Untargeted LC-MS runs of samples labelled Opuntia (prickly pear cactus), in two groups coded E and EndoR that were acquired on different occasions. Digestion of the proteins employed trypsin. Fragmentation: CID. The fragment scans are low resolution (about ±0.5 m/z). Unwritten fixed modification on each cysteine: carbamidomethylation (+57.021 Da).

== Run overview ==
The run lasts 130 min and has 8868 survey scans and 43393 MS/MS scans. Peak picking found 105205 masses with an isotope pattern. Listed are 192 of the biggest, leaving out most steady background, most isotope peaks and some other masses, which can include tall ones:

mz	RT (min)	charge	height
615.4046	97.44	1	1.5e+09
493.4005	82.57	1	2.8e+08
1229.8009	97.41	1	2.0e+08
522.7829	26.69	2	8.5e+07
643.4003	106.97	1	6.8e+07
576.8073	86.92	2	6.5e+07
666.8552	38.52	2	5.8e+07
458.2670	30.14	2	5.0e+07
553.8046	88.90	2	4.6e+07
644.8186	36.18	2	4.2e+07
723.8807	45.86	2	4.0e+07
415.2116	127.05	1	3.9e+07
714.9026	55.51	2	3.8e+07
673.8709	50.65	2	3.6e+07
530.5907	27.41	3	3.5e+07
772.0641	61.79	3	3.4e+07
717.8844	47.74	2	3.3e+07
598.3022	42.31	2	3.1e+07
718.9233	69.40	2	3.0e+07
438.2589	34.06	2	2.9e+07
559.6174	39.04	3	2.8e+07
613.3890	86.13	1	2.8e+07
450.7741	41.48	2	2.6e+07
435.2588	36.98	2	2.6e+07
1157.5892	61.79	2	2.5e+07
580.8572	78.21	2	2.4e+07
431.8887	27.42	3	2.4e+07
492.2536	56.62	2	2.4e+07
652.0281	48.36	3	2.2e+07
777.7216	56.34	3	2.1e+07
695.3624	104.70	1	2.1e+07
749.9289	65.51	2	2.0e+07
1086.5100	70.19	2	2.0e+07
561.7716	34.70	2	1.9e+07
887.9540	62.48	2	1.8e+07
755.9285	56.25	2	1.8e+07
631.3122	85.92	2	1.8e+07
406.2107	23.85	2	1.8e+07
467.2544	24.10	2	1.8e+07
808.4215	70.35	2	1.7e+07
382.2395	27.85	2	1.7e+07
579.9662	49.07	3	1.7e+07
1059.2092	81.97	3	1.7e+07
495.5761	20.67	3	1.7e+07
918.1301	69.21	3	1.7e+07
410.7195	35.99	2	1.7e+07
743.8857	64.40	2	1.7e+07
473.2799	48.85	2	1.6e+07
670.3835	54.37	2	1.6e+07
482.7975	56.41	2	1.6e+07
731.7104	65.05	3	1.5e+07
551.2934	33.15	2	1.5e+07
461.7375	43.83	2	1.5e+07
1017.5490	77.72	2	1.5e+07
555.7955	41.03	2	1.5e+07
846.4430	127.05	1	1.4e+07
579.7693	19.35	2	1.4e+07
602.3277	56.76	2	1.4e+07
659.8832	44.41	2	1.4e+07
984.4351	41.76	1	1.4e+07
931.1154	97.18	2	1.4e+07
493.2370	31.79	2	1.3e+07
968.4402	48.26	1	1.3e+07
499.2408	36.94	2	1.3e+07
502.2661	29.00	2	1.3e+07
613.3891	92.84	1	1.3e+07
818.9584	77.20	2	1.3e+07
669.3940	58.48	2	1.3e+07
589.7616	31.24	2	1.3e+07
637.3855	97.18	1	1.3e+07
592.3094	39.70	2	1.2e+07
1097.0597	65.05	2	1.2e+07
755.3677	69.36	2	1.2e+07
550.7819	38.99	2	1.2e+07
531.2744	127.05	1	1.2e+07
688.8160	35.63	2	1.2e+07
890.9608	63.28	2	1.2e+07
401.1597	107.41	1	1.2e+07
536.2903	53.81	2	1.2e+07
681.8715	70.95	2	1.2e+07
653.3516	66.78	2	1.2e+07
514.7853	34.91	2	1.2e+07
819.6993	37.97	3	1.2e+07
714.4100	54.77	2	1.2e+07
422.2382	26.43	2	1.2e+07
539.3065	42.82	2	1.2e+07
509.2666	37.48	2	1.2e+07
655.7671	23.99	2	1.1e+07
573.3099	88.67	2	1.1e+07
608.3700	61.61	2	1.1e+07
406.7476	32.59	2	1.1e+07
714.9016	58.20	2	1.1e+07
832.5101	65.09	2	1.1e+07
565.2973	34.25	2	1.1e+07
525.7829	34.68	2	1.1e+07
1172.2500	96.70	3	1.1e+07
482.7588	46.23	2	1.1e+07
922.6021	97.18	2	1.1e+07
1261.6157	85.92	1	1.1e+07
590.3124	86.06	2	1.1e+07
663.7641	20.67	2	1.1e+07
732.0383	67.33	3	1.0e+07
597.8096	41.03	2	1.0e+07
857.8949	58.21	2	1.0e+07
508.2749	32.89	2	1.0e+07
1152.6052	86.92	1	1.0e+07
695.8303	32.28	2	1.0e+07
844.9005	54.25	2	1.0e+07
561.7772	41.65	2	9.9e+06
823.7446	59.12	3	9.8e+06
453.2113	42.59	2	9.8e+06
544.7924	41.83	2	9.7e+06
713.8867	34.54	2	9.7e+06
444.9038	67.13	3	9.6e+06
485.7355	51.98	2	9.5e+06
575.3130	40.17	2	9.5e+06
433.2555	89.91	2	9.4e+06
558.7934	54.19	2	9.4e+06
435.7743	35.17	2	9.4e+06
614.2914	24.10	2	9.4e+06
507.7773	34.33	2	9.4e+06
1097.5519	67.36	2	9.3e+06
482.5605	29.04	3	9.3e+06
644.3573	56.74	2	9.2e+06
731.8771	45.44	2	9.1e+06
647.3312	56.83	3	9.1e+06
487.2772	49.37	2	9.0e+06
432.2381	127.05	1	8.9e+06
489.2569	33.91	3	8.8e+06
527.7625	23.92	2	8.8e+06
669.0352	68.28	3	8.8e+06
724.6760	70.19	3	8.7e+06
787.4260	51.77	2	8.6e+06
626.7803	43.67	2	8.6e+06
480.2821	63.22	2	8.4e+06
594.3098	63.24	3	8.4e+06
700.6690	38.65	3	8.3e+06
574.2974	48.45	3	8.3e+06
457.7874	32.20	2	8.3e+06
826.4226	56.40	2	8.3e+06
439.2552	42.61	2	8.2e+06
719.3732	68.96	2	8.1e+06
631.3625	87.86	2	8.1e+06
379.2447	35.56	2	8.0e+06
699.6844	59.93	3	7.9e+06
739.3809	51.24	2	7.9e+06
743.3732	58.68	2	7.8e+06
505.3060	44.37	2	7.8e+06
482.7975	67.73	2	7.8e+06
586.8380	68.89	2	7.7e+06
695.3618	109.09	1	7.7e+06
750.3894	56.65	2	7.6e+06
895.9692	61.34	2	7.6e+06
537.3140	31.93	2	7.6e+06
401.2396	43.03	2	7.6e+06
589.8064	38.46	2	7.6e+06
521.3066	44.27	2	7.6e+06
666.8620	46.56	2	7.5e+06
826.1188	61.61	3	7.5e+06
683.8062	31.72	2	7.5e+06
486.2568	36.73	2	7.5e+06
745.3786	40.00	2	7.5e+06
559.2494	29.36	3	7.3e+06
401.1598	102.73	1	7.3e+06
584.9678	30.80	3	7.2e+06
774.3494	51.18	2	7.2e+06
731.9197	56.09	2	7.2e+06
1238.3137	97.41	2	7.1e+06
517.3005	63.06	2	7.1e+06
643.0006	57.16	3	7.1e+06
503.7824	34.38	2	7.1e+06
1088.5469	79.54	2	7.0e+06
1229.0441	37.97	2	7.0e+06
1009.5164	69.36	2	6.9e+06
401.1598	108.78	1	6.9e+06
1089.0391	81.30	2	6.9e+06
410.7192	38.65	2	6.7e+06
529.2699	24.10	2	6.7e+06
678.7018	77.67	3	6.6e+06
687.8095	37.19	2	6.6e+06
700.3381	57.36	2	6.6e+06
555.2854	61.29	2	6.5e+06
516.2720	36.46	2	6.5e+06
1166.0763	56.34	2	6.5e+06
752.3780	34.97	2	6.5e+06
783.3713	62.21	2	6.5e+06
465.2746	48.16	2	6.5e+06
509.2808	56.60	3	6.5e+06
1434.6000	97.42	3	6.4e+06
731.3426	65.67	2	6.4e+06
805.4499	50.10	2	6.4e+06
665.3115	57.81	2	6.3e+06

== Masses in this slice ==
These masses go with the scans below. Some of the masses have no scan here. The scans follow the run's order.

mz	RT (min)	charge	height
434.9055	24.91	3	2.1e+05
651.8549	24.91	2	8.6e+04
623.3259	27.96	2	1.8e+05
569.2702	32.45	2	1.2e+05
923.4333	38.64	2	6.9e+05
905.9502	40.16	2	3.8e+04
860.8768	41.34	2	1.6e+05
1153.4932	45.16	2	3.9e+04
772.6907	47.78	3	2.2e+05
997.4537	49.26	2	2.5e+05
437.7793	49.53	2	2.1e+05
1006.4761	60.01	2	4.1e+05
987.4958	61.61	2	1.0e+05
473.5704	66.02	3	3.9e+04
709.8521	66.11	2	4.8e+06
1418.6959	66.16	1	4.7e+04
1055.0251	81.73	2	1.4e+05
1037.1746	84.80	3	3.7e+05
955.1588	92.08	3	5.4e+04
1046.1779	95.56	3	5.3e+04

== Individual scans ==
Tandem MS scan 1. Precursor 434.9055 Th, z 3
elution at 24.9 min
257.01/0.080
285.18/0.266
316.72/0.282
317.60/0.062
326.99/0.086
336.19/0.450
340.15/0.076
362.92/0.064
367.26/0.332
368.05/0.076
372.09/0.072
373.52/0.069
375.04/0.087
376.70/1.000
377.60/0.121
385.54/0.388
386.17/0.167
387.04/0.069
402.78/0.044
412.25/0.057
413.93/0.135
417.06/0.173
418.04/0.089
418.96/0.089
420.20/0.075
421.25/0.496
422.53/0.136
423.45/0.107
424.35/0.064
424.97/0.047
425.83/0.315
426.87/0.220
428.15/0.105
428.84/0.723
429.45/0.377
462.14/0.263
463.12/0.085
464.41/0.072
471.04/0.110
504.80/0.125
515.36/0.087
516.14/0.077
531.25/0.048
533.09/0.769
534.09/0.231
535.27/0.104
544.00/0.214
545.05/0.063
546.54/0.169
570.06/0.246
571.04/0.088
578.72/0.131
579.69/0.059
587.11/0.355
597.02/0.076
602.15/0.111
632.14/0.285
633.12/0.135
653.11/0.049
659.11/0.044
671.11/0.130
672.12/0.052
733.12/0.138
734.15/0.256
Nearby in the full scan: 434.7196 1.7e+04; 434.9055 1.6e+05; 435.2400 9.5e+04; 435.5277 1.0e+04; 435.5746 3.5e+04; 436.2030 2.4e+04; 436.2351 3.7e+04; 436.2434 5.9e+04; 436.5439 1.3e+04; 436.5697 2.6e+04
Assigned peaks: 375.04 (y(3) +VEK), 462.14 (y(4) +S), 533.09 (y(5) +A), 632.14 (y(6) +V), 316.72 (y(6) 2+), 733.12 (y(7) +T), 367.26 (y(7) 2+), 471.04 (b(5)), 570.06 (b(6) +V), 671.11 (b(7) +T), 336.19 (b(7) 2+), 385.54 (b(8) 2+ +V), 421.25 (b(9) 2+ +A), 578.72 (b(12) 2+ +SVE), 653.11 (b(7)-H2O), 376.70 (b(8)-H2O 2+), 257.01 (a(3)), 428.84 (prec-H2O 3+), 463.12 (y(4) M+1), 534.09 (y(5) M+1), 571.04 (b(6) M+1), 633.12 (y(6) M+1), 672.12 (b(7) M+1)
Candidate: RAGADVTVASVEK
Probability correct: 99%
Close rivals: none

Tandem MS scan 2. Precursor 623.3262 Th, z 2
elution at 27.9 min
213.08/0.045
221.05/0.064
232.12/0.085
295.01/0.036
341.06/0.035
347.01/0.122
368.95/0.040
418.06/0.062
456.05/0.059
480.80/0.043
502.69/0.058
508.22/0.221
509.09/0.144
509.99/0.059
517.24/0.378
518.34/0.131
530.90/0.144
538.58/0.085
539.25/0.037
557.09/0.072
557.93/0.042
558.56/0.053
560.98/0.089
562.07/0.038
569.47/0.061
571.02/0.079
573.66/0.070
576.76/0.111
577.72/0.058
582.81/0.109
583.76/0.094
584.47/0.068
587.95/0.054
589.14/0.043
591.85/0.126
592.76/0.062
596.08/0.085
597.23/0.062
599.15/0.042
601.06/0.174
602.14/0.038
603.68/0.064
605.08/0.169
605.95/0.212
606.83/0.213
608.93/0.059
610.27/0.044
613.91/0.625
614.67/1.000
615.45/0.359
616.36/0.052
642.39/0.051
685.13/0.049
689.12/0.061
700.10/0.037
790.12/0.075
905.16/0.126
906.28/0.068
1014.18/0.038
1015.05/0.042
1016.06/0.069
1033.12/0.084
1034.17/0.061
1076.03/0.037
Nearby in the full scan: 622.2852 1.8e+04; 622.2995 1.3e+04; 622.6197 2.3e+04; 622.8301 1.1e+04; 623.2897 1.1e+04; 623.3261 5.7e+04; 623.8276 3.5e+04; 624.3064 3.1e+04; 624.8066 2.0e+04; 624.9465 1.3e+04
Assigned peaks: 232.12 (y(2) +GR), 347.01 (y(3) +D), 560.98 (y(5) +TI), 689.12 (y(6) +Q), 790.12 (y(7) +T), 905.16 (y(8) +D), 1033.12 (y(9) +Q), 517.24 (y(9) 2+), 573.66 (y(10) 2+ +L), 213.08 (b(2) +VL), 341.06 (b(3) +Q), 456.05 (b(4) +D), 557.09 (b(5) +T), 685.13 (b(6) +Q), 1014.18 (b(9) +TID), 508.22 (y(9)-H2O 2+), 613.91 (prec-H2O 2+), 562.07 (y(5) M+1), 906.28 (y(8) M+1), 1034.17 (y(9) M+1)
Candidate: VLQDTQTIDGR
Probability correct: 99%
Close rivals: none

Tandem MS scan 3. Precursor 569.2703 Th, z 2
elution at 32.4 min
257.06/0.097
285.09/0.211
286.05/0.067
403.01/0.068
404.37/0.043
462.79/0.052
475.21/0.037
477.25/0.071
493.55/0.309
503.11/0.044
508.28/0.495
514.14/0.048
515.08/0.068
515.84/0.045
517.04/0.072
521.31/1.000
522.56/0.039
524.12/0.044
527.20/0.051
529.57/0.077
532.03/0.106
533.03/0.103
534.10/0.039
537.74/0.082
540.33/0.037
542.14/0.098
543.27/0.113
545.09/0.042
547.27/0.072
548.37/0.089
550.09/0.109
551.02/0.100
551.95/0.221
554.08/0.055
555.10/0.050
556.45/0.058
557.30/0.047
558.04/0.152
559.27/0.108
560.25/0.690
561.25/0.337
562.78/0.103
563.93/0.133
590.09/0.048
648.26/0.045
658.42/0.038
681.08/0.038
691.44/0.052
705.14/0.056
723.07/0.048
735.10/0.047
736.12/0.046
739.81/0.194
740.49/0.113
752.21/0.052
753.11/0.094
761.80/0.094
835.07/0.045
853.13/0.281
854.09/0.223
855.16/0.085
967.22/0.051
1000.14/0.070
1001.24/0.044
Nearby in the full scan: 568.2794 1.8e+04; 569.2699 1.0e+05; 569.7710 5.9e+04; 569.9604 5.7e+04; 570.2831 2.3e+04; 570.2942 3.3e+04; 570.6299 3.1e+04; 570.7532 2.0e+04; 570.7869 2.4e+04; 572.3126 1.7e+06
Assigned peaks: 285.09 (b(2) +HF), 257.06 (a(2)), 560.25 (prec-H2O 2+)
Candidate: HFTAYDLDR
Probability correct: 50%
Close rivals: none

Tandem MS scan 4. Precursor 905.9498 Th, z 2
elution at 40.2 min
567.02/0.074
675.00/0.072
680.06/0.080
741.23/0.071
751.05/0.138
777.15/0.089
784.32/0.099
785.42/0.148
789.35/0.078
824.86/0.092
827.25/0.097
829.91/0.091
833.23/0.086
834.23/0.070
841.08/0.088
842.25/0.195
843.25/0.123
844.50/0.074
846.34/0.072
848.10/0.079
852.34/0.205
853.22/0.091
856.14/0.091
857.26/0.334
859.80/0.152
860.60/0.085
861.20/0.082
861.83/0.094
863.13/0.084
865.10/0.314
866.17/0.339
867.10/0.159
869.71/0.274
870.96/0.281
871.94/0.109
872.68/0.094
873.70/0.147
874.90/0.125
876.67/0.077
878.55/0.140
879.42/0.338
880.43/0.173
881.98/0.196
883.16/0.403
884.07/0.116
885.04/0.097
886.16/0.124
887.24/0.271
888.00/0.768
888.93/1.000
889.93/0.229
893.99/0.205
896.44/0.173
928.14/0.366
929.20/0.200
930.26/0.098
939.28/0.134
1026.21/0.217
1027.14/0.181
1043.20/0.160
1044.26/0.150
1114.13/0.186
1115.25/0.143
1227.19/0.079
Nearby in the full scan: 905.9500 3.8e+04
Assigned peaks: 675.00 (y(6)), 928.14 (y(9) +GPV), 1043.20 (y(10) +D), 1114.13 (y(11) +A), 1227.19 (y(12) +L), 883.16 (b(9)), 1026.21 (y(10)-NH3), 567.02 (b(6)-NH3), 680.06 (b(7)-NH3), 751.05 (b(8)-NH3), 865.10 (b(9)-H2O), 866.17 (b(9)-NH3), 867.10 (b(9)-NH3 M+1), 884.07 (b(9) M+1), 929.20 (y(9) M+1), 1027.14 (y(10)-NH3 M+1), 1115.25 (y(11) M+1)
Candidate: IQGGNNLADGPVDDANIK
Probability correct: 90%
Close rivals: none

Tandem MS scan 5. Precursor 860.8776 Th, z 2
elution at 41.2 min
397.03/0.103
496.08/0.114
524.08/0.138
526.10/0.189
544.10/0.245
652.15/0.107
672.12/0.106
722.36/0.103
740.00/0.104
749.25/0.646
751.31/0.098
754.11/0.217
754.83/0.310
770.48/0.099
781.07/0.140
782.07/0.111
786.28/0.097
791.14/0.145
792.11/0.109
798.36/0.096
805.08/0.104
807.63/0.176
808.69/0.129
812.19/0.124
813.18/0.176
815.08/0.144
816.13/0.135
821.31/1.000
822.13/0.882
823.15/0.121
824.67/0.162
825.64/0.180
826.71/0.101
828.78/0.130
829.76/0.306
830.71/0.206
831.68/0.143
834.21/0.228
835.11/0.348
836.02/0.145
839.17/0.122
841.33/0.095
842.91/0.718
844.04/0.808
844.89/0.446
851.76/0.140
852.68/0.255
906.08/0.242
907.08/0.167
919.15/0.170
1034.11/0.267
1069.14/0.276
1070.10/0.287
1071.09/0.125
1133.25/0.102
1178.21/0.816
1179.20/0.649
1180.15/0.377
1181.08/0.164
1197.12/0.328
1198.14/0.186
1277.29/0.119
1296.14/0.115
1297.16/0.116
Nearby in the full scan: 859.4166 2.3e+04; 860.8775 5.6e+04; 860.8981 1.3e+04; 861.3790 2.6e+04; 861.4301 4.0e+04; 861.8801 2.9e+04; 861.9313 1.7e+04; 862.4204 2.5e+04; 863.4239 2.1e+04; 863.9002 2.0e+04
Assigned peaks: 791.14 (y(7)), 906.08 (y(8) +D), 1069.14 (y(9) +Y), 1197.12 (y(10) +Q), 722.36 (y(12) 2+ +FV), 524.08 (b(5)), 652.15 (b(6) +Q), 815.08 (b(7) +Y), 544.10 (y(5)-H2O), 397.03 (a(4)), 496.08 (a(5)), 851.76 (prec-H2O 2+), 907.08 (y(8) M+1), 1198.14 (y(10) M+1)
Candidate: GYGFVQYDNDESAQK
Probability correct: 99%
Close rivals: none

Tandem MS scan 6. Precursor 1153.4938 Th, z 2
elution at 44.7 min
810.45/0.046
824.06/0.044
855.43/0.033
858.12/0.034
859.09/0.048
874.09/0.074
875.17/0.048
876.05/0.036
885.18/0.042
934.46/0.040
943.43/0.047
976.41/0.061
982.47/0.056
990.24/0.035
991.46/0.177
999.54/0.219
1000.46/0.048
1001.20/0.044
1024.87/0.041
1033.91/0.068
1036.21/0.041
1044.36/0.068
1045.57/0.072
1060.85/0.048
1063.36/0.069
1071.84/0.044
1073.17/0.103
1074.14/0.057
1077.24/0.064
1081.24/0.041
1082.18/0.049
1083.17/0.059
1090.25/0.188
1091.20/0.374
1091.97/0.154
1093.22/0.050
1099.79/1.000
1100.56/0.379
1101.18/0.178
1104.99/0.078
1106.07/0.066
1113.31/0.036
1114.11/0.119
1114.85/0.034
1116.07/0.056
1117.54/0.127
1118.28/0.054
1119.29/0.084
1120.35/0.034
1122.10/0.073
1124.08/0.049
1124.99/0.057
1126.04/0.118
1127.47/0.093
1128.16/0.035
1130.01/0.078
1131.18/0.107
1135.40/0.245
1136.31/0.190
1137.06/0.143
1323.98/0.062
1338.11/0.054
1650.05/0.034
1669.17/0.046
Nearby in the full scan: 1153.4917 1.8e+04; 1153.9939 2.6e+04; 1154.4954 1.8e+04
Assigned peaks: no assignments
Candidate: unknown

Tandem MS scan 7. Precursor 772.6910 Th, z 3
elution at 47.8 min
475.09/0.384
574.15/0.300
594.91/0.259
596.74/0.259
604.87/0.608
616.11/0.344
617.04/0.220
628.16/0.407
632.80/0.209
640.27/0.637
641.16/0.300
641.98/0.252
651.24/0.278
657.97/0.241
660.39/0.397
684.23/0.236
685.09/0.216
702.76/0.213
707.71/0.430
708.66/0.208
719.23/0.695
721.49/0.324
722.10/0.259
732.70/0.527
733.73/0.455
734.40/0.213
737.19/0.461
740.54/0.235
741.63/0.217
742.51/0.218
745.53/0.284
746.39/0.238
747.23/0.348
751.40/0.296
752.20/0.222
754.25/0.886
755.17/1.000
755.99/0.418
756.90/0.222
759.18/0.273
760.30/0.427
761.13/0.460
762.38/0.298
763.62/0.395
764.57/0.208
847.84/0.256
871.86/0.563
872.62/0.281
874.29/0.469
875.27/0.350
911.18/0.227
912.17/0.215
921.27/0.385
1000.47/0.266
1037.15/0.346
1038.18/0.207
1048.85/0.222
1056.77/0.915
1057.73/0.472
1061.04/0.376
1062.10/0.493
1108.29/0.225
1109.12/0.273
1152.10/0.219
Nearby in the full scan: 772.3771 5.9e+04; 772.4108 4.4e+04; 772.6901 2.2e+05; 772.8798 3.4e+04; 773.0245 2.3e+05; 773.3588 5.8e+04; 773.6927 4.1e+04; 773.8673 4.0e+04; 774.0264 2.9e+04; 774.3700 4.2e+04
Assigned peaks: 475.09 (y(5)), 574.15 (y(6) +V), 759.18 (y(8) +NA), 874.29 (y(9) +D), 1037.15 (y(10) +Y), 1108.29 (y(11) +A), 628.16 (y(12) 2+ +M[+15.9949]), 847.84 (y(16) 2+), 719.23 (b(7)), 604.87 (b(11) 2+), 722.10 (b(13) 2+ +AY), 871.86 (b(16) 2+ +DNA), 921.27 (b(17) 2+ +V), 1000.47 (b(19) 2+ +SA), 1056.77 (b(20) 2+ +L), 640.27 (b(12) 2+ or y(18) 3+), 1038.18 (y(10) M+1)
Candidate: DPNASHPENVM[+15.9949]AYDNAVSALGK
Probability correct: 99%
Close rivals: none

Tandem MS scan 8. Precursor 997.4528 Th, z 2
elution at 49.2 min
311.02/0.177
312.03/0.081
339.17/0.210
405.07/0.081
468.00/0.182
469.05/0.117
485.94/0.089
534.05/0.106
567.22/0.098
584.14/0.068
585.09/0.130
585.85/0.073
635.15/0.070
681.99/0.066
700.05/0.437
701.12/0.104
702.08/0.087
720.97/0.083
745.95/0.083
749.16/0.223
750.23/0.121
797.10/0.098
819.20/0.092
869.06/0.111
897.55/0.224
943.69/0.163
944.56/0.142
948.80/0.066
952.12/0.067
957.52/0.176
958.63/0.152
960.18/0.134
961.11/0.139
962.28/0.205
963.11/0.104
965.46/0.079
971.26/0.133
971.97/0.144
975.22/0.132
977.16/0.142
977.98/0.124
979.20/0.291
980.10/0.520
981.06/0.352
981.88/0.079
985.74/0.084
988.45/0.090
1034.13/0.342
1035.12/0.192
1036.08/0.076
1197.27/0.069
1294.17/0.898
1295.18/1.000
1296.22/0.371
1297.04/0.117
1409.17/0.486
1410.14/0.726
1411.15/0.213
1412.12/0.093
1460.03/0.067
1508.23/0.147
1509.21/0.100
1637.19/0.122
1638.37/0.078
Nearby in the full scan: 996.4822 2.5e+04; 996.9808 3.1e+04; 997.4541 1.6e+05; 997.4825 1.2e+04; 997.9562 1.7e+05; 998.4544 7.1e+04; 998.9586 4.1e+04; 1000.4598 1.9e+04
Assigned peaks: 405.07 (y(3) +TER), 534.05 (y(4) +E), 635.15 (y(5) +T), 749.16 (y(6) +N), 977.16 (y(8) +DL), 1034.13 (y(9) +G), 1197.27 (y(10) +Y), 1294.17 (y(11) +P), 1409.17 (y(12) +D), 1508.23 (y(13) +V), 819.20 (y(14) 2+ +E), 485.94 (b(5)), 585.09 (b(6) +V), 700.05 (b(7) +D), 797.10 (b(8) +P), 960.18 (b(9) +Y), 468.00 (b(5)-H2O), 681.99 (b(7)-H2O), 988.45 (prec-H2O 2+), 701.12 (b(7) M+1), 750.23 (y(6) M+1), 1035.12 (y(9) M+1), 1509.21 (y(13) M+1)
Candidate: EAGVEVDPYGDLNTETER
Probability correct: 99%
Close rivals: none

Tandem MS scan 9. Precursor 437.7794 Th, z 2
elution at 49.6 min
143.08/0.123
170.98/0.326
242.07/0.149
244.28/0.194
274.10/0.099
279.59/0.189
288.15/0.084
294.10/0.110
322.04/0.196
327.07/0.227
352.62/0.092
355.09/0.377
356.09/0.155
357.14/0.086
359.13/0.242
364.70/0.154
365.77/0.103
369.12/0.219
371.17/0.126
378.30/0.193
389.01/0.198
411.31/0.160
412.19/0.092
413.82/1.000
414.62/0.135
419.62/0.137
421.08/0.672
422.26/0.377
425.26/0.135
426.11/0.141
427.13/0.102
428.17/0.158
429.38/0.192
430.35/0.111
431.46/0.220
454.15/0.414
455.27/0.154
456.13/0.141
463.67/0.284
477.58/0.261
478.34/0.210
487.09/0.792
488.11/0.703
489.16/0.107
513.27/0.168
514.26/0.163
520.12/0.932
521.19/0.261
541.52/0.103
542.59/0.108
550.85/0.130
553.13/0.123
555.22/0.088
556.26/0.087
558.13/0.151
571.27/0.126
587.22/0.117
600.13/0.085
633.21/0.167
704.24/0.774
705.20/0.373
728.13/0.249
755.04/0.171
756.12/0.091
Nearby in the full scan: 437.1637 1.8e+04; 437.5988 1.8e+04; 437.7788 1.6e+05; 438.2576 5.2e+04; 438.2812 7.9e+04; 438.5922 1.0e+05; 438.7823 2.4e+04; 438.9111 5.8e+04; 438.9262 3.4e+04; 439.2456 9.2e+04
Assigned peaks: 274.10 (y(2) +VR), 421.08 (y(3) +F), 520.12 (y(4) +V), 633.21 (y(5) +L), 704.24 (y(6) +A), 352.62 (y(6) 2+), 170.98 (b(2) +VA), 242.07 (b(3) +A), 355.09 (b(4) +L), 454.15 (b(5) +V), 455.27 (b(5) M+1), 521.19 (y(4) M+1), 705.20 (y(6) M+1)
Candidate: VAALVFVR
Probability correct: 65%
Close rivals: none

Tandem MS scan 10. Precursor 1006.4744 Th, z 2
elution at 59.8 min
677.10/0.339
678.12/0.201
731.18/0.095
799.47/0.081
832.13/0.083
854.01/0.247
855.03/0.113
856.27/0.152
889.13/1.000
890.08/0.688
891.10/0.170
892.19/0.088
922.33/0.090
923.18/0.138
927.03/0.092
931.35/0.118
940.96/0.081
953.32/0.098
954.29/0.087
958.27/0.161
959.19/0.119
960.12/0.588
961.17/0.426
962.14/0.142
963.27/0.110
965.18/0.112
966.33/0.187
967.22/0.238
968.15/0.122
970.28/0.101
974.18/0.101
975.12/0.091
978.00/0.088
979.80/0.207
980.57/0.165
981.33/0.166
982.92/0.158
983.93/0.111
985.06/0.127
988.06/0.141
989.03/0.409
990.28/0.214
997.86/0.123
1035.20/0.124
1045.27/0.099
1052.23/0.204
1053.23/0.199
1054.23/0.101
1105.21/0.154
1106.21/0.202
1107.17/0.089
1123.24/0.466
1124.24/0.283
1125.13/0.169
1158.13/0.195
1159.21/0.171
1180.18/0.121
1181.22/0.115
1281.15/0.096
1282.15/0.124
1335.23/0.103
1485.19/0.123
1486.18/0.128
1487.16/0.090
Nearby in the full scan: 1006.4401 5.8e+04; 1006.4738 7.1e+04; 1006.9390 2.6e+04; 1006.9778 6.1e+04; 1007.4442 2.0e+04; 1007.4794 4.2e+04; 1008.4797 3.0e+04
Assigned peaks: 677.10 (y(5)), 889.13 (y(7) +PD), 960.12 (y(8) +A), 1123.24 (y(9) +Y), 1180.18 (y(10) +G), 856.27 (y(15) 2+), 731.18 (b(7)), 832.13 (b(8) +T), 1052.23 (b(10) +GY), 1035.20 (b(10)-NH3), 1105.21 (y(9)-H2O or b(11)-H2O), 1106.21 (y(9)-NH3 or b(11)-NH3), 890.08 (y(7) M+1), 961.17 (y(8) M+1), 1124.24 (y(9) M+1)
Candidate: SNVILGM[+15.9949]TGYAPDPEEFR
Probability correct: 99%
Close rivals: none

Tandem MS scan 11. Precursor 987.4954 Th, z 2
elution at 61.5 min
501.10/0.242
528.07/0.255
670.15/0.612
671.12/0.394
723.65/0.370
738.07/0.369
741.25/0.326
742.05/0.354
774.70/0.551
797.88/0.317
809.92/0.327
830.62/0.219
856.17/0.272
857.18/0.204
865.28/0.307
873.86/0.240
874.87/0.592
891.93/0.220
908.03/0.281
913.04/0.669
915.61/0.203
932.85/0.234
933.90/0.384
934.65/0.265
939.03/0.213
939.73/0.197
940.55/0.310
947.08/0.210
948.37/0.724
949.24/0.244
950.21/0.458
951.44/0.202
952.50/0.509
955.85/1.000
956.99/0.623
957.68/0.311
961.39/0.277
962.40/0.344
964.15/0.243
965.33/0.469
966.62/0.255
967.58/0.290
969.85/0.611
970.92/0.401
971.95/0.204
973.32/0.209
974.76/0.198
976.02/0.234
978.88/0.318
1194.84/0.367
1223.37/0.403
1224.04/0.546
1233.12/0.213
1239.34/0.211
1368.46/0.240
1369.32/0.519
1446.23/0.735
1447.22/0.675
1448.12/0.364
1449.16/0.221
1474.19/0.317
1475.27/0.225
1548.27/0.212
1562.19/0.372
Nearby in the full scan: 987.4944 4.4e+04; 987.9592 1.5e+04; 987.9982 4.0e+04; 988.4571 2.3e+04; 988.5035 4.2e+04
Assigned peaks: 670.15 (y(6)), 741.25 (y(7) +A), 856.17 (y(8) +D), 1446.23 (y(13)), 723.65 (y(13) 2+), 830.62 (y(15) 2+ +VD), 528.07 (b(5)), 1447.22 (y(13) M+1)
Candidate: LLSVDPSNYEDAPVEGIR
Probability correct: 90%
Close rivals: none

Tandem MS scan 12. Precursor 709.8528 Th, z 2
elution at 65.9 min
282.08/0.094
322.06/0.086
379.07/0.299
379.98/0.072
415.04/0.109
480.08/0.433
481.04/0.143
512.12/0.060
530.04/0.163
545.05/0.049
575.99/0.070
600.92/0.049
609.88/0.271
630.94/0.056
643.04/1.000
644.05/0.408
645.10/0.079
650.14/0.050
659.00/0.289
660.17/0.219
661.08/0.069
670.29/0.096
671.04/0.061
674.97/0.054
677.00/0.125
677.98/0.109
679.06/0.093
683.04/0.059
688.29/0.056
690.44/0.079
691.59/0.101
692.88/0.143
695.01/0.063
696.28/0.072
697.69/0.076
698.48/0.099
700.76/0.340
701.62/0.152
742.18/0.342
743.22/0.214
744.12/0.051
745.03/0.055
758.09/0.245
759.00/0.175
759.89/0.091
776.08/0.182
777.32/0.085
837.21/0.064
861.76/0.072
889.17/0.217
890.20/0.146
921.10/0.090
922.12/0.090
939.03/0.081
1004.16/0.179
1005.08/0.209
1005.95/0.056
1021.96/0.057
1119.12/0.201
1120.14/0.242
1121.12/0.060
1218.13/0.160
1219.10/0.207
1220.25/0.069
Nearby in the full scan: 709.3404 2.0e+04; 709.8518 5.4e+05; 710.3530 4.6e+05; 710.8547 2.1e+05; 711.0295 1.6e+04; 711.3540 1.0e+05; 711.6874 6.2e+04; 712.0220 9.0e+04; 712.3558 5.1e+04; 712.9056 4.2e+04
Assigned peaks: 322.06 (y(2) +FR), 379.07 (y(3) +G), 480.08 (y(4) +T), 643.04 (y(5) +Y), 742.18 (y(6) +V), 889.17 (y(7) +F), 1004.16 (y(8) +D), 1119.12 (y(9) +D), 1218.13 (y(10) +V), 609.88 (y(10) 2+), 415.04 (b(4)), 530.04 (b(5) +D), 677.00 (b(6) +F), 776.08 (b(7) +V), 939.03 (b(8) +Y), 282.08 (b(3)-H2O), 512.12 (b(5)-H2O), 659.00 (b(6)-H2O), 758.09 (b(7)-H2O), 921.10 (b(8)-H2O), 700.76 (prec-H2O 2+), 379.98 (y(3) M+1), 481.04 (y(4) M+1), 644.05 (y(5) M+1), 743.22 (y(6) M+1), 890.20 (y(7) M+1)
Candidate: VTVDDFVYTGFR
Probability correct: 99%
Close rivals: none

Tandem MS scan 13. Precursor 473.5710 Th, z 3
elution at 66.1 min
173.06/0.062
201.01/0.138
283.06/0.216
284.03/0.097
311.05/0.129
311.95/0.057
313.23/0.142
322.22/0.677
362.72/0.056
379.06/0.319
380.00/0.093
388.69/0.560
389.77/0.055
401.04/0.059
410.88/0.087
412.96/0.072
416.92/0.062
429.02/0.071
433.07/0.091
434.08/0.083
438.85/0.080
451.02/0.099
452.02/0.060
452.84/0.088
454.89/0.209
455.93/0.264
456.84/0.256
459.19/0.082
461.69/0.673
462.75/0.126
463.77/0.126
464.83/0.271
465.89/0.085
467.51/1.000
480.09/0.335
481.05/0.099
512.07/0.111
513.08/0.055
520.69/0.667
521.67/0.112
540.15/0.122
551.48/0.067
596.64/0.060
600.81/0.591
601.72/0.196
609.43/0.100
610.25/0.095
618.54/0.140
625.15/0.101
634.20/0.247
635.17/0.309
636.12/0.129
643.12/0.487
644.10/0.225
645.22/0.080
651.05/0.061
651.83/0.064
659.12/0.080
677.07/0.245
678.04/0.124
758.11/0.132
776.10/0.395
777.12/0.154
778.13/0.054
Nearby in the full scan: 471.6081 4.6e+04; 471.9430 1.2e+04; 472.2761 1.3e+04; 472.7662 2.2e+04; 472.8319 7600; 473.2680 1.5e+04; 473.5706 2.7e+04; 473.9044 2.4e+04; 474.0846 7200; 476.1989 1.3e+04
Same neutral mass as scan 12, in a different charge state and at about the same time. Shared peaks include that scan's b(6), b(7), y(3), y(4) and y(5).
Assigned peaks: 379.06 (y(3) +GFR), 480.09 (y(4) +T), 643.12 (y(5) +Y), 201.01 (b(2) +VT), 677.07 (b(6)), 776.10 (b(7) +V), 388.69 (b(7) 2+), 520.69 (b(9) 2+ +YT), 625.15 (y(5)-H2O), 362.72 (y(6)-H2O 2+), 659.12 (b(6)-H2O), 173.06 (a(2)), 322.22 (y(2) or y(5) 2+), 467.51 (prec-H2O 3+), 380.00 (y(3) M+1), 481.05 (y(4) M+1), 644.10 (y(5) M+1), 678.04 (b(6) M+1), 777.12 (b(7) M+1)
Candidate: VTVDDFVYTGFR
Probability correct: 99%
Close rivals: none

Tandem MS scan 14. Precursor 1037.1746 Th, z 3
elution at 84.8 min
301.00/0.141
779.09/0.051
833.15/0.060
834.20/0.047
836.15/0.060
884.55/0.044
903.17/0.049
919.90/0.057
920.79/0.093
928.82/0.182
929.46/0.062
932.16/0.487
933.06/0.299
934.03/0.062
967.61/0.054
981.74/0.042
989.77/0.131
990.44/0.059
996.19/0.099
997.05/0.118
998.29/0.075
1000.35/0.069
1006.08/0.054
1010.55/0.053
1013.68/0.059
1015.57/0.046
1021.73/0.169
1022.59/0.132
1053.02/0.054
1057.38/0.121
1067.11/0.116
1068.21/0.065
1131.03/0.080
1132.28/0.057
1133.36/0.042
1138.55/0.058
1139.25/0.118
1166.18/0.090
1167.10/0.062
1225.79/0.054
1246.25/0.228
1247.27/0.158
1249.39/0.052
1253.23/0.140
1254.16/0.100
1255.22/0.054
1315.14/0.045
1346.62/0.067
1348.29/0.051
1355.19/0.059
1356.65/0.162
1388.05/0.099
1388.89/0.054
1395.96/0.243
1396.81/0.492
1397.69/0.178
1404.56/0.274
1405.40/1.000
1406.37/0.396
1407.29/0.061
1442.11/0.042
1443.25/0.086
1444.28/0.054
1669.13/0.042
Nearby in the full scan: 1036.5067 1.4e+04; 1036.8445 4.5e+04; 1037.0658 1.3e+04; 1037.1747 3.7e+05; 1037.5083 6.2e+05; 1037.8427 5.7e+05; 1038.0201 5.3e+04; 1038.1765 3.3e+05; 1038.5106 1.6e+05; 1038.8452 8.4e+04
Assigned peaks: 301.00 (y(3) +PGK), 833.15 (y(8)), 996.19 (y(9) +Y), 1067.11 (y(10) +A), 1253.23 (y(11) +W), 932.16 (y(17) 2+), 989.77 (y(18) 2+ +D), 1246.25 (b(12)), 836.15 (b(16) 2+), 928.82 (b(18) 2+ +NA), 1021.73 (b(19) 2+ +W), 1057.38 (b(20) 2+ +A), 1139.25 (b(21) 2+ +Y), 1355.19 (b(25) 2+), 1405.40 (b(26) 2+ +V), 1395.96 (b(26)-H2O 2+), 1068.21 (y(10) M+1), 1247.27 (b(12) M+1), 1254.16 (y(11) M+1)
Candidate: GPLENLADHLADPVNN[+0.9840]NAWAYATNFVPGK
Probability correct: 20%
Close rivals: GPLENLADHLADPVNNN[+0.9840]AWAYATNFVPGK [15%]; GPLEN[+0.9840]LADHLADPVNNNAWAYATNFVPGK [15%]; GPLENLADHLADPVN[+0.9840]NNAWAYATNFVPGK [10%]

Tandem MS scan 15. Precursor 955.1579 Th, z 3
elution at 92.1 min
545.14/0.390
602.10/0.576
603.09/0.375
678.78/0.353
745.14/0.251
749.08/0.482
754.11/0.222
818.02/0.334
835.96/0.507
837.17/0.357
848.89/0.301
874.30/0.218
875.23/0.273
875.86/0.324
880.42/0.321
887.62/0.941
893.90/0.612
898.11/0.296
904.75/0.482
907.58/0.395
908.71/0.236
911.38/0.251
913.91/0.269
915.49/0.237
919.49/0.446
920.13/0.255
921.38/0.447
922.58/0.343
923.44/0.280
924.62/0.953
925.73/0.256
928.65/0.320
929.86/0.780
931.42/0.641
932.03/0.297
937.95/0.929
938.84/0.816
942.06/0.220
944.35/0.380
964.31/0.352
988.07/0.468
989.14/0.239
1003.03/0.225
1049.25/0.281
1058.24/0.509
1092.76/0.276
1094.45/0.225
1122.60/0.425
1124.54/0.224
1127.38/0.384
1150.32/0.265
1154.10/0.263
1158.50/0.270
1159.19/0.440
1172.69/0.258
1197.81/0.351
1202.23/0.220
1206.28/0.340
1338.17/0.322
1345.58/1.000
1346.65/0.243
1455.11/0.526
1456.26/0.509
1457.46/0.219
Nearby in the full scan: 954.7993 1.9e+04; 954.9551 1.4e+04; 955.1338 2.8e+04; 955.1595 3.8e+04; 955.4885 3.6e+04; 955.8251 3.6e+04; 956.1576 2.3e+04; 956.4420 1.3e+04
Assigned peaks: 545.14 (y(4)), 602.10 (y(5) +G), 749.08 (y(6) +F), 964.31 (y(8) +QS), 754.11 (y(13) 2+), 931.42 (y(16) 2+ +QLL), 1127.38 (y(19) 2+ +LYD), 1206.28 (y(21) 2+ +SA), 678.78 (b(13) 2+), 893.90 (b(17) 2+), 1058.24 (b(20) 2+ +LQS), 1345.58 (b(25) 2+), 1122.60 (b(21)-H2O 2+)
Candidate: ANPGISALYDQLLVSEDLQSFGEQLR
Probability correct: 85%
Close rivals: none

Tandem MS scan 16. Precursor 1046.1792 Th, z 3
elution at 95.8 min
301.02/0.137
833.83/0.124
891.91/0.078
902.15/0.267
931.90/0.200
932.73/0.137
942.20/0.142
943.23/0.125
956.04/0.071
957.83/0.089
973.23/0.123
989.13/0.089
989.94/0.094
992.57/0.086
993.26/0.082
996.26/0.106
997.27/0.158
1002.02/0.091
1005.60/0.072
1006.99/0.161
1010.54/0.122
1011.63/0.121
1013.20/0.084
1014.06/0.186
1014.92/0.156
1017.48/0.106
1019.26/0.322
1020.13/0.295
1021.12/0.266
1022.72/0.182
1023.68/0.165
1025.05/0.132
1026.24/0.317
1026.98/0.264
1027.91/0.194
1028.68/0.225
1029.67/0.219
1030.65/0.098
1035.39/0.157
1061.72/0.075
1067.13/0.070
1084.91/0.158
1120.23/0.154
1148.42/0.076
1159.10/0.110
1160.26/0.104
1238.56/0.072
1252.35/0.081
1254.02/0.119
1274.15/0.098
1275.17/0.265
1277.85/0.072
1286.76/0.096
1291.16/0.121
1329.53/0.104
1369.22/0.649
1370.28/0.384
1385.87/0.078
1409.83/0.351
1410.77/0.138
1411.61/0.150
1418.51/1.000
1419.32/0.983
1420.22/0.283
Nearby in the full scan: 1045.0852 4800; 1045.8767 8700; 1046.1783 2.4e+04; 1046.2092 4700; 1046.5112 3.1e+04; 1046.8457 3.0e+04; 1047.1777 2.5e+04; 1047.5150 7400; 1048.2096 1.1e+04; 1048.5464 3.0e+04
Assigned peaks: 301.02 (y(3) +PGK), 833.83 (y(15) 2+), 931.90 (y(17) 2+ +PV), 989.94 (y(18) 2+ +D), 1025.05 (y(19) 2+ +A), 1035.39 (b(19) 2+), 1238.56 (b(23) 2+), 1369.22 (b(25) 2+ +NF), 1418.51 (b(26) 2+ +V), 1286.76 (b(24)-H2O 2+), 1409.83 (b(26)-H2O 2+)
Candidate: [+27.9949]-GPLENLADHLADPVNNNAWAYATNFVPGK
Probability correct: 25%
Close rivals: none

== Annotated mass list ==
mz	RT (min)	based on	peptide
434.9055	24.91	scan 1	RAGADVTVASVEK
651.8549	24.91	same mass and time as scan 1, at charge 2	RAGADVTVASVEK
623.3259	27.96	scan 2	VLQDTQTIDGR
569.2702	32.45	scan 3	HFTAYDLDR (uncertain)
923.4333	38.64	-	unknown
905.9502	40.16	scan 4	IQGGNNLADGPVDDANIK
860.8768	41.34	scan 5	GYGFVQYDNDESAQK
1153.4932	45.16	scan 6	unknown
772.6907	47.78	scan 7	DPNASHPENVM[+15.9949]AYDNAVSALGK
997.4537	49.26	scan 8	EAGVEVDPYGDLNTETER
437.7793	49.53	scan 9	VAALVFVR (uncertain)
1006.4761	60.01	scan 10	SNVILGM[+15.9949]TGYAPDPEEFR
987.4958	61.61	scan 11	LLSVDPSNYEDAPVEGIR
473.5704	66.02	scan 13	VTVDDFVYTGFR
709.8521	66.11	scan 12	VTVDDFVYTGFR
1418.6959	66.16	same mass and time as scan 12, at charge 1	VTVDDFVYTGFR
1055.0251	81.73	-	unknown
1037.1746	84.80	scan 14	GPLENLADHLADPVNN[+0.9840]NAWAYATNFVPGK (only a guess)
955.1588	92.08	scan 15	ANPGISALYDQLLVSEDLQSFGEQLR
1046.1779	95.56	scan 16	[+27.9949]-GPLENLADHLADPVNNNAWAYATNFVPGK (only a guess)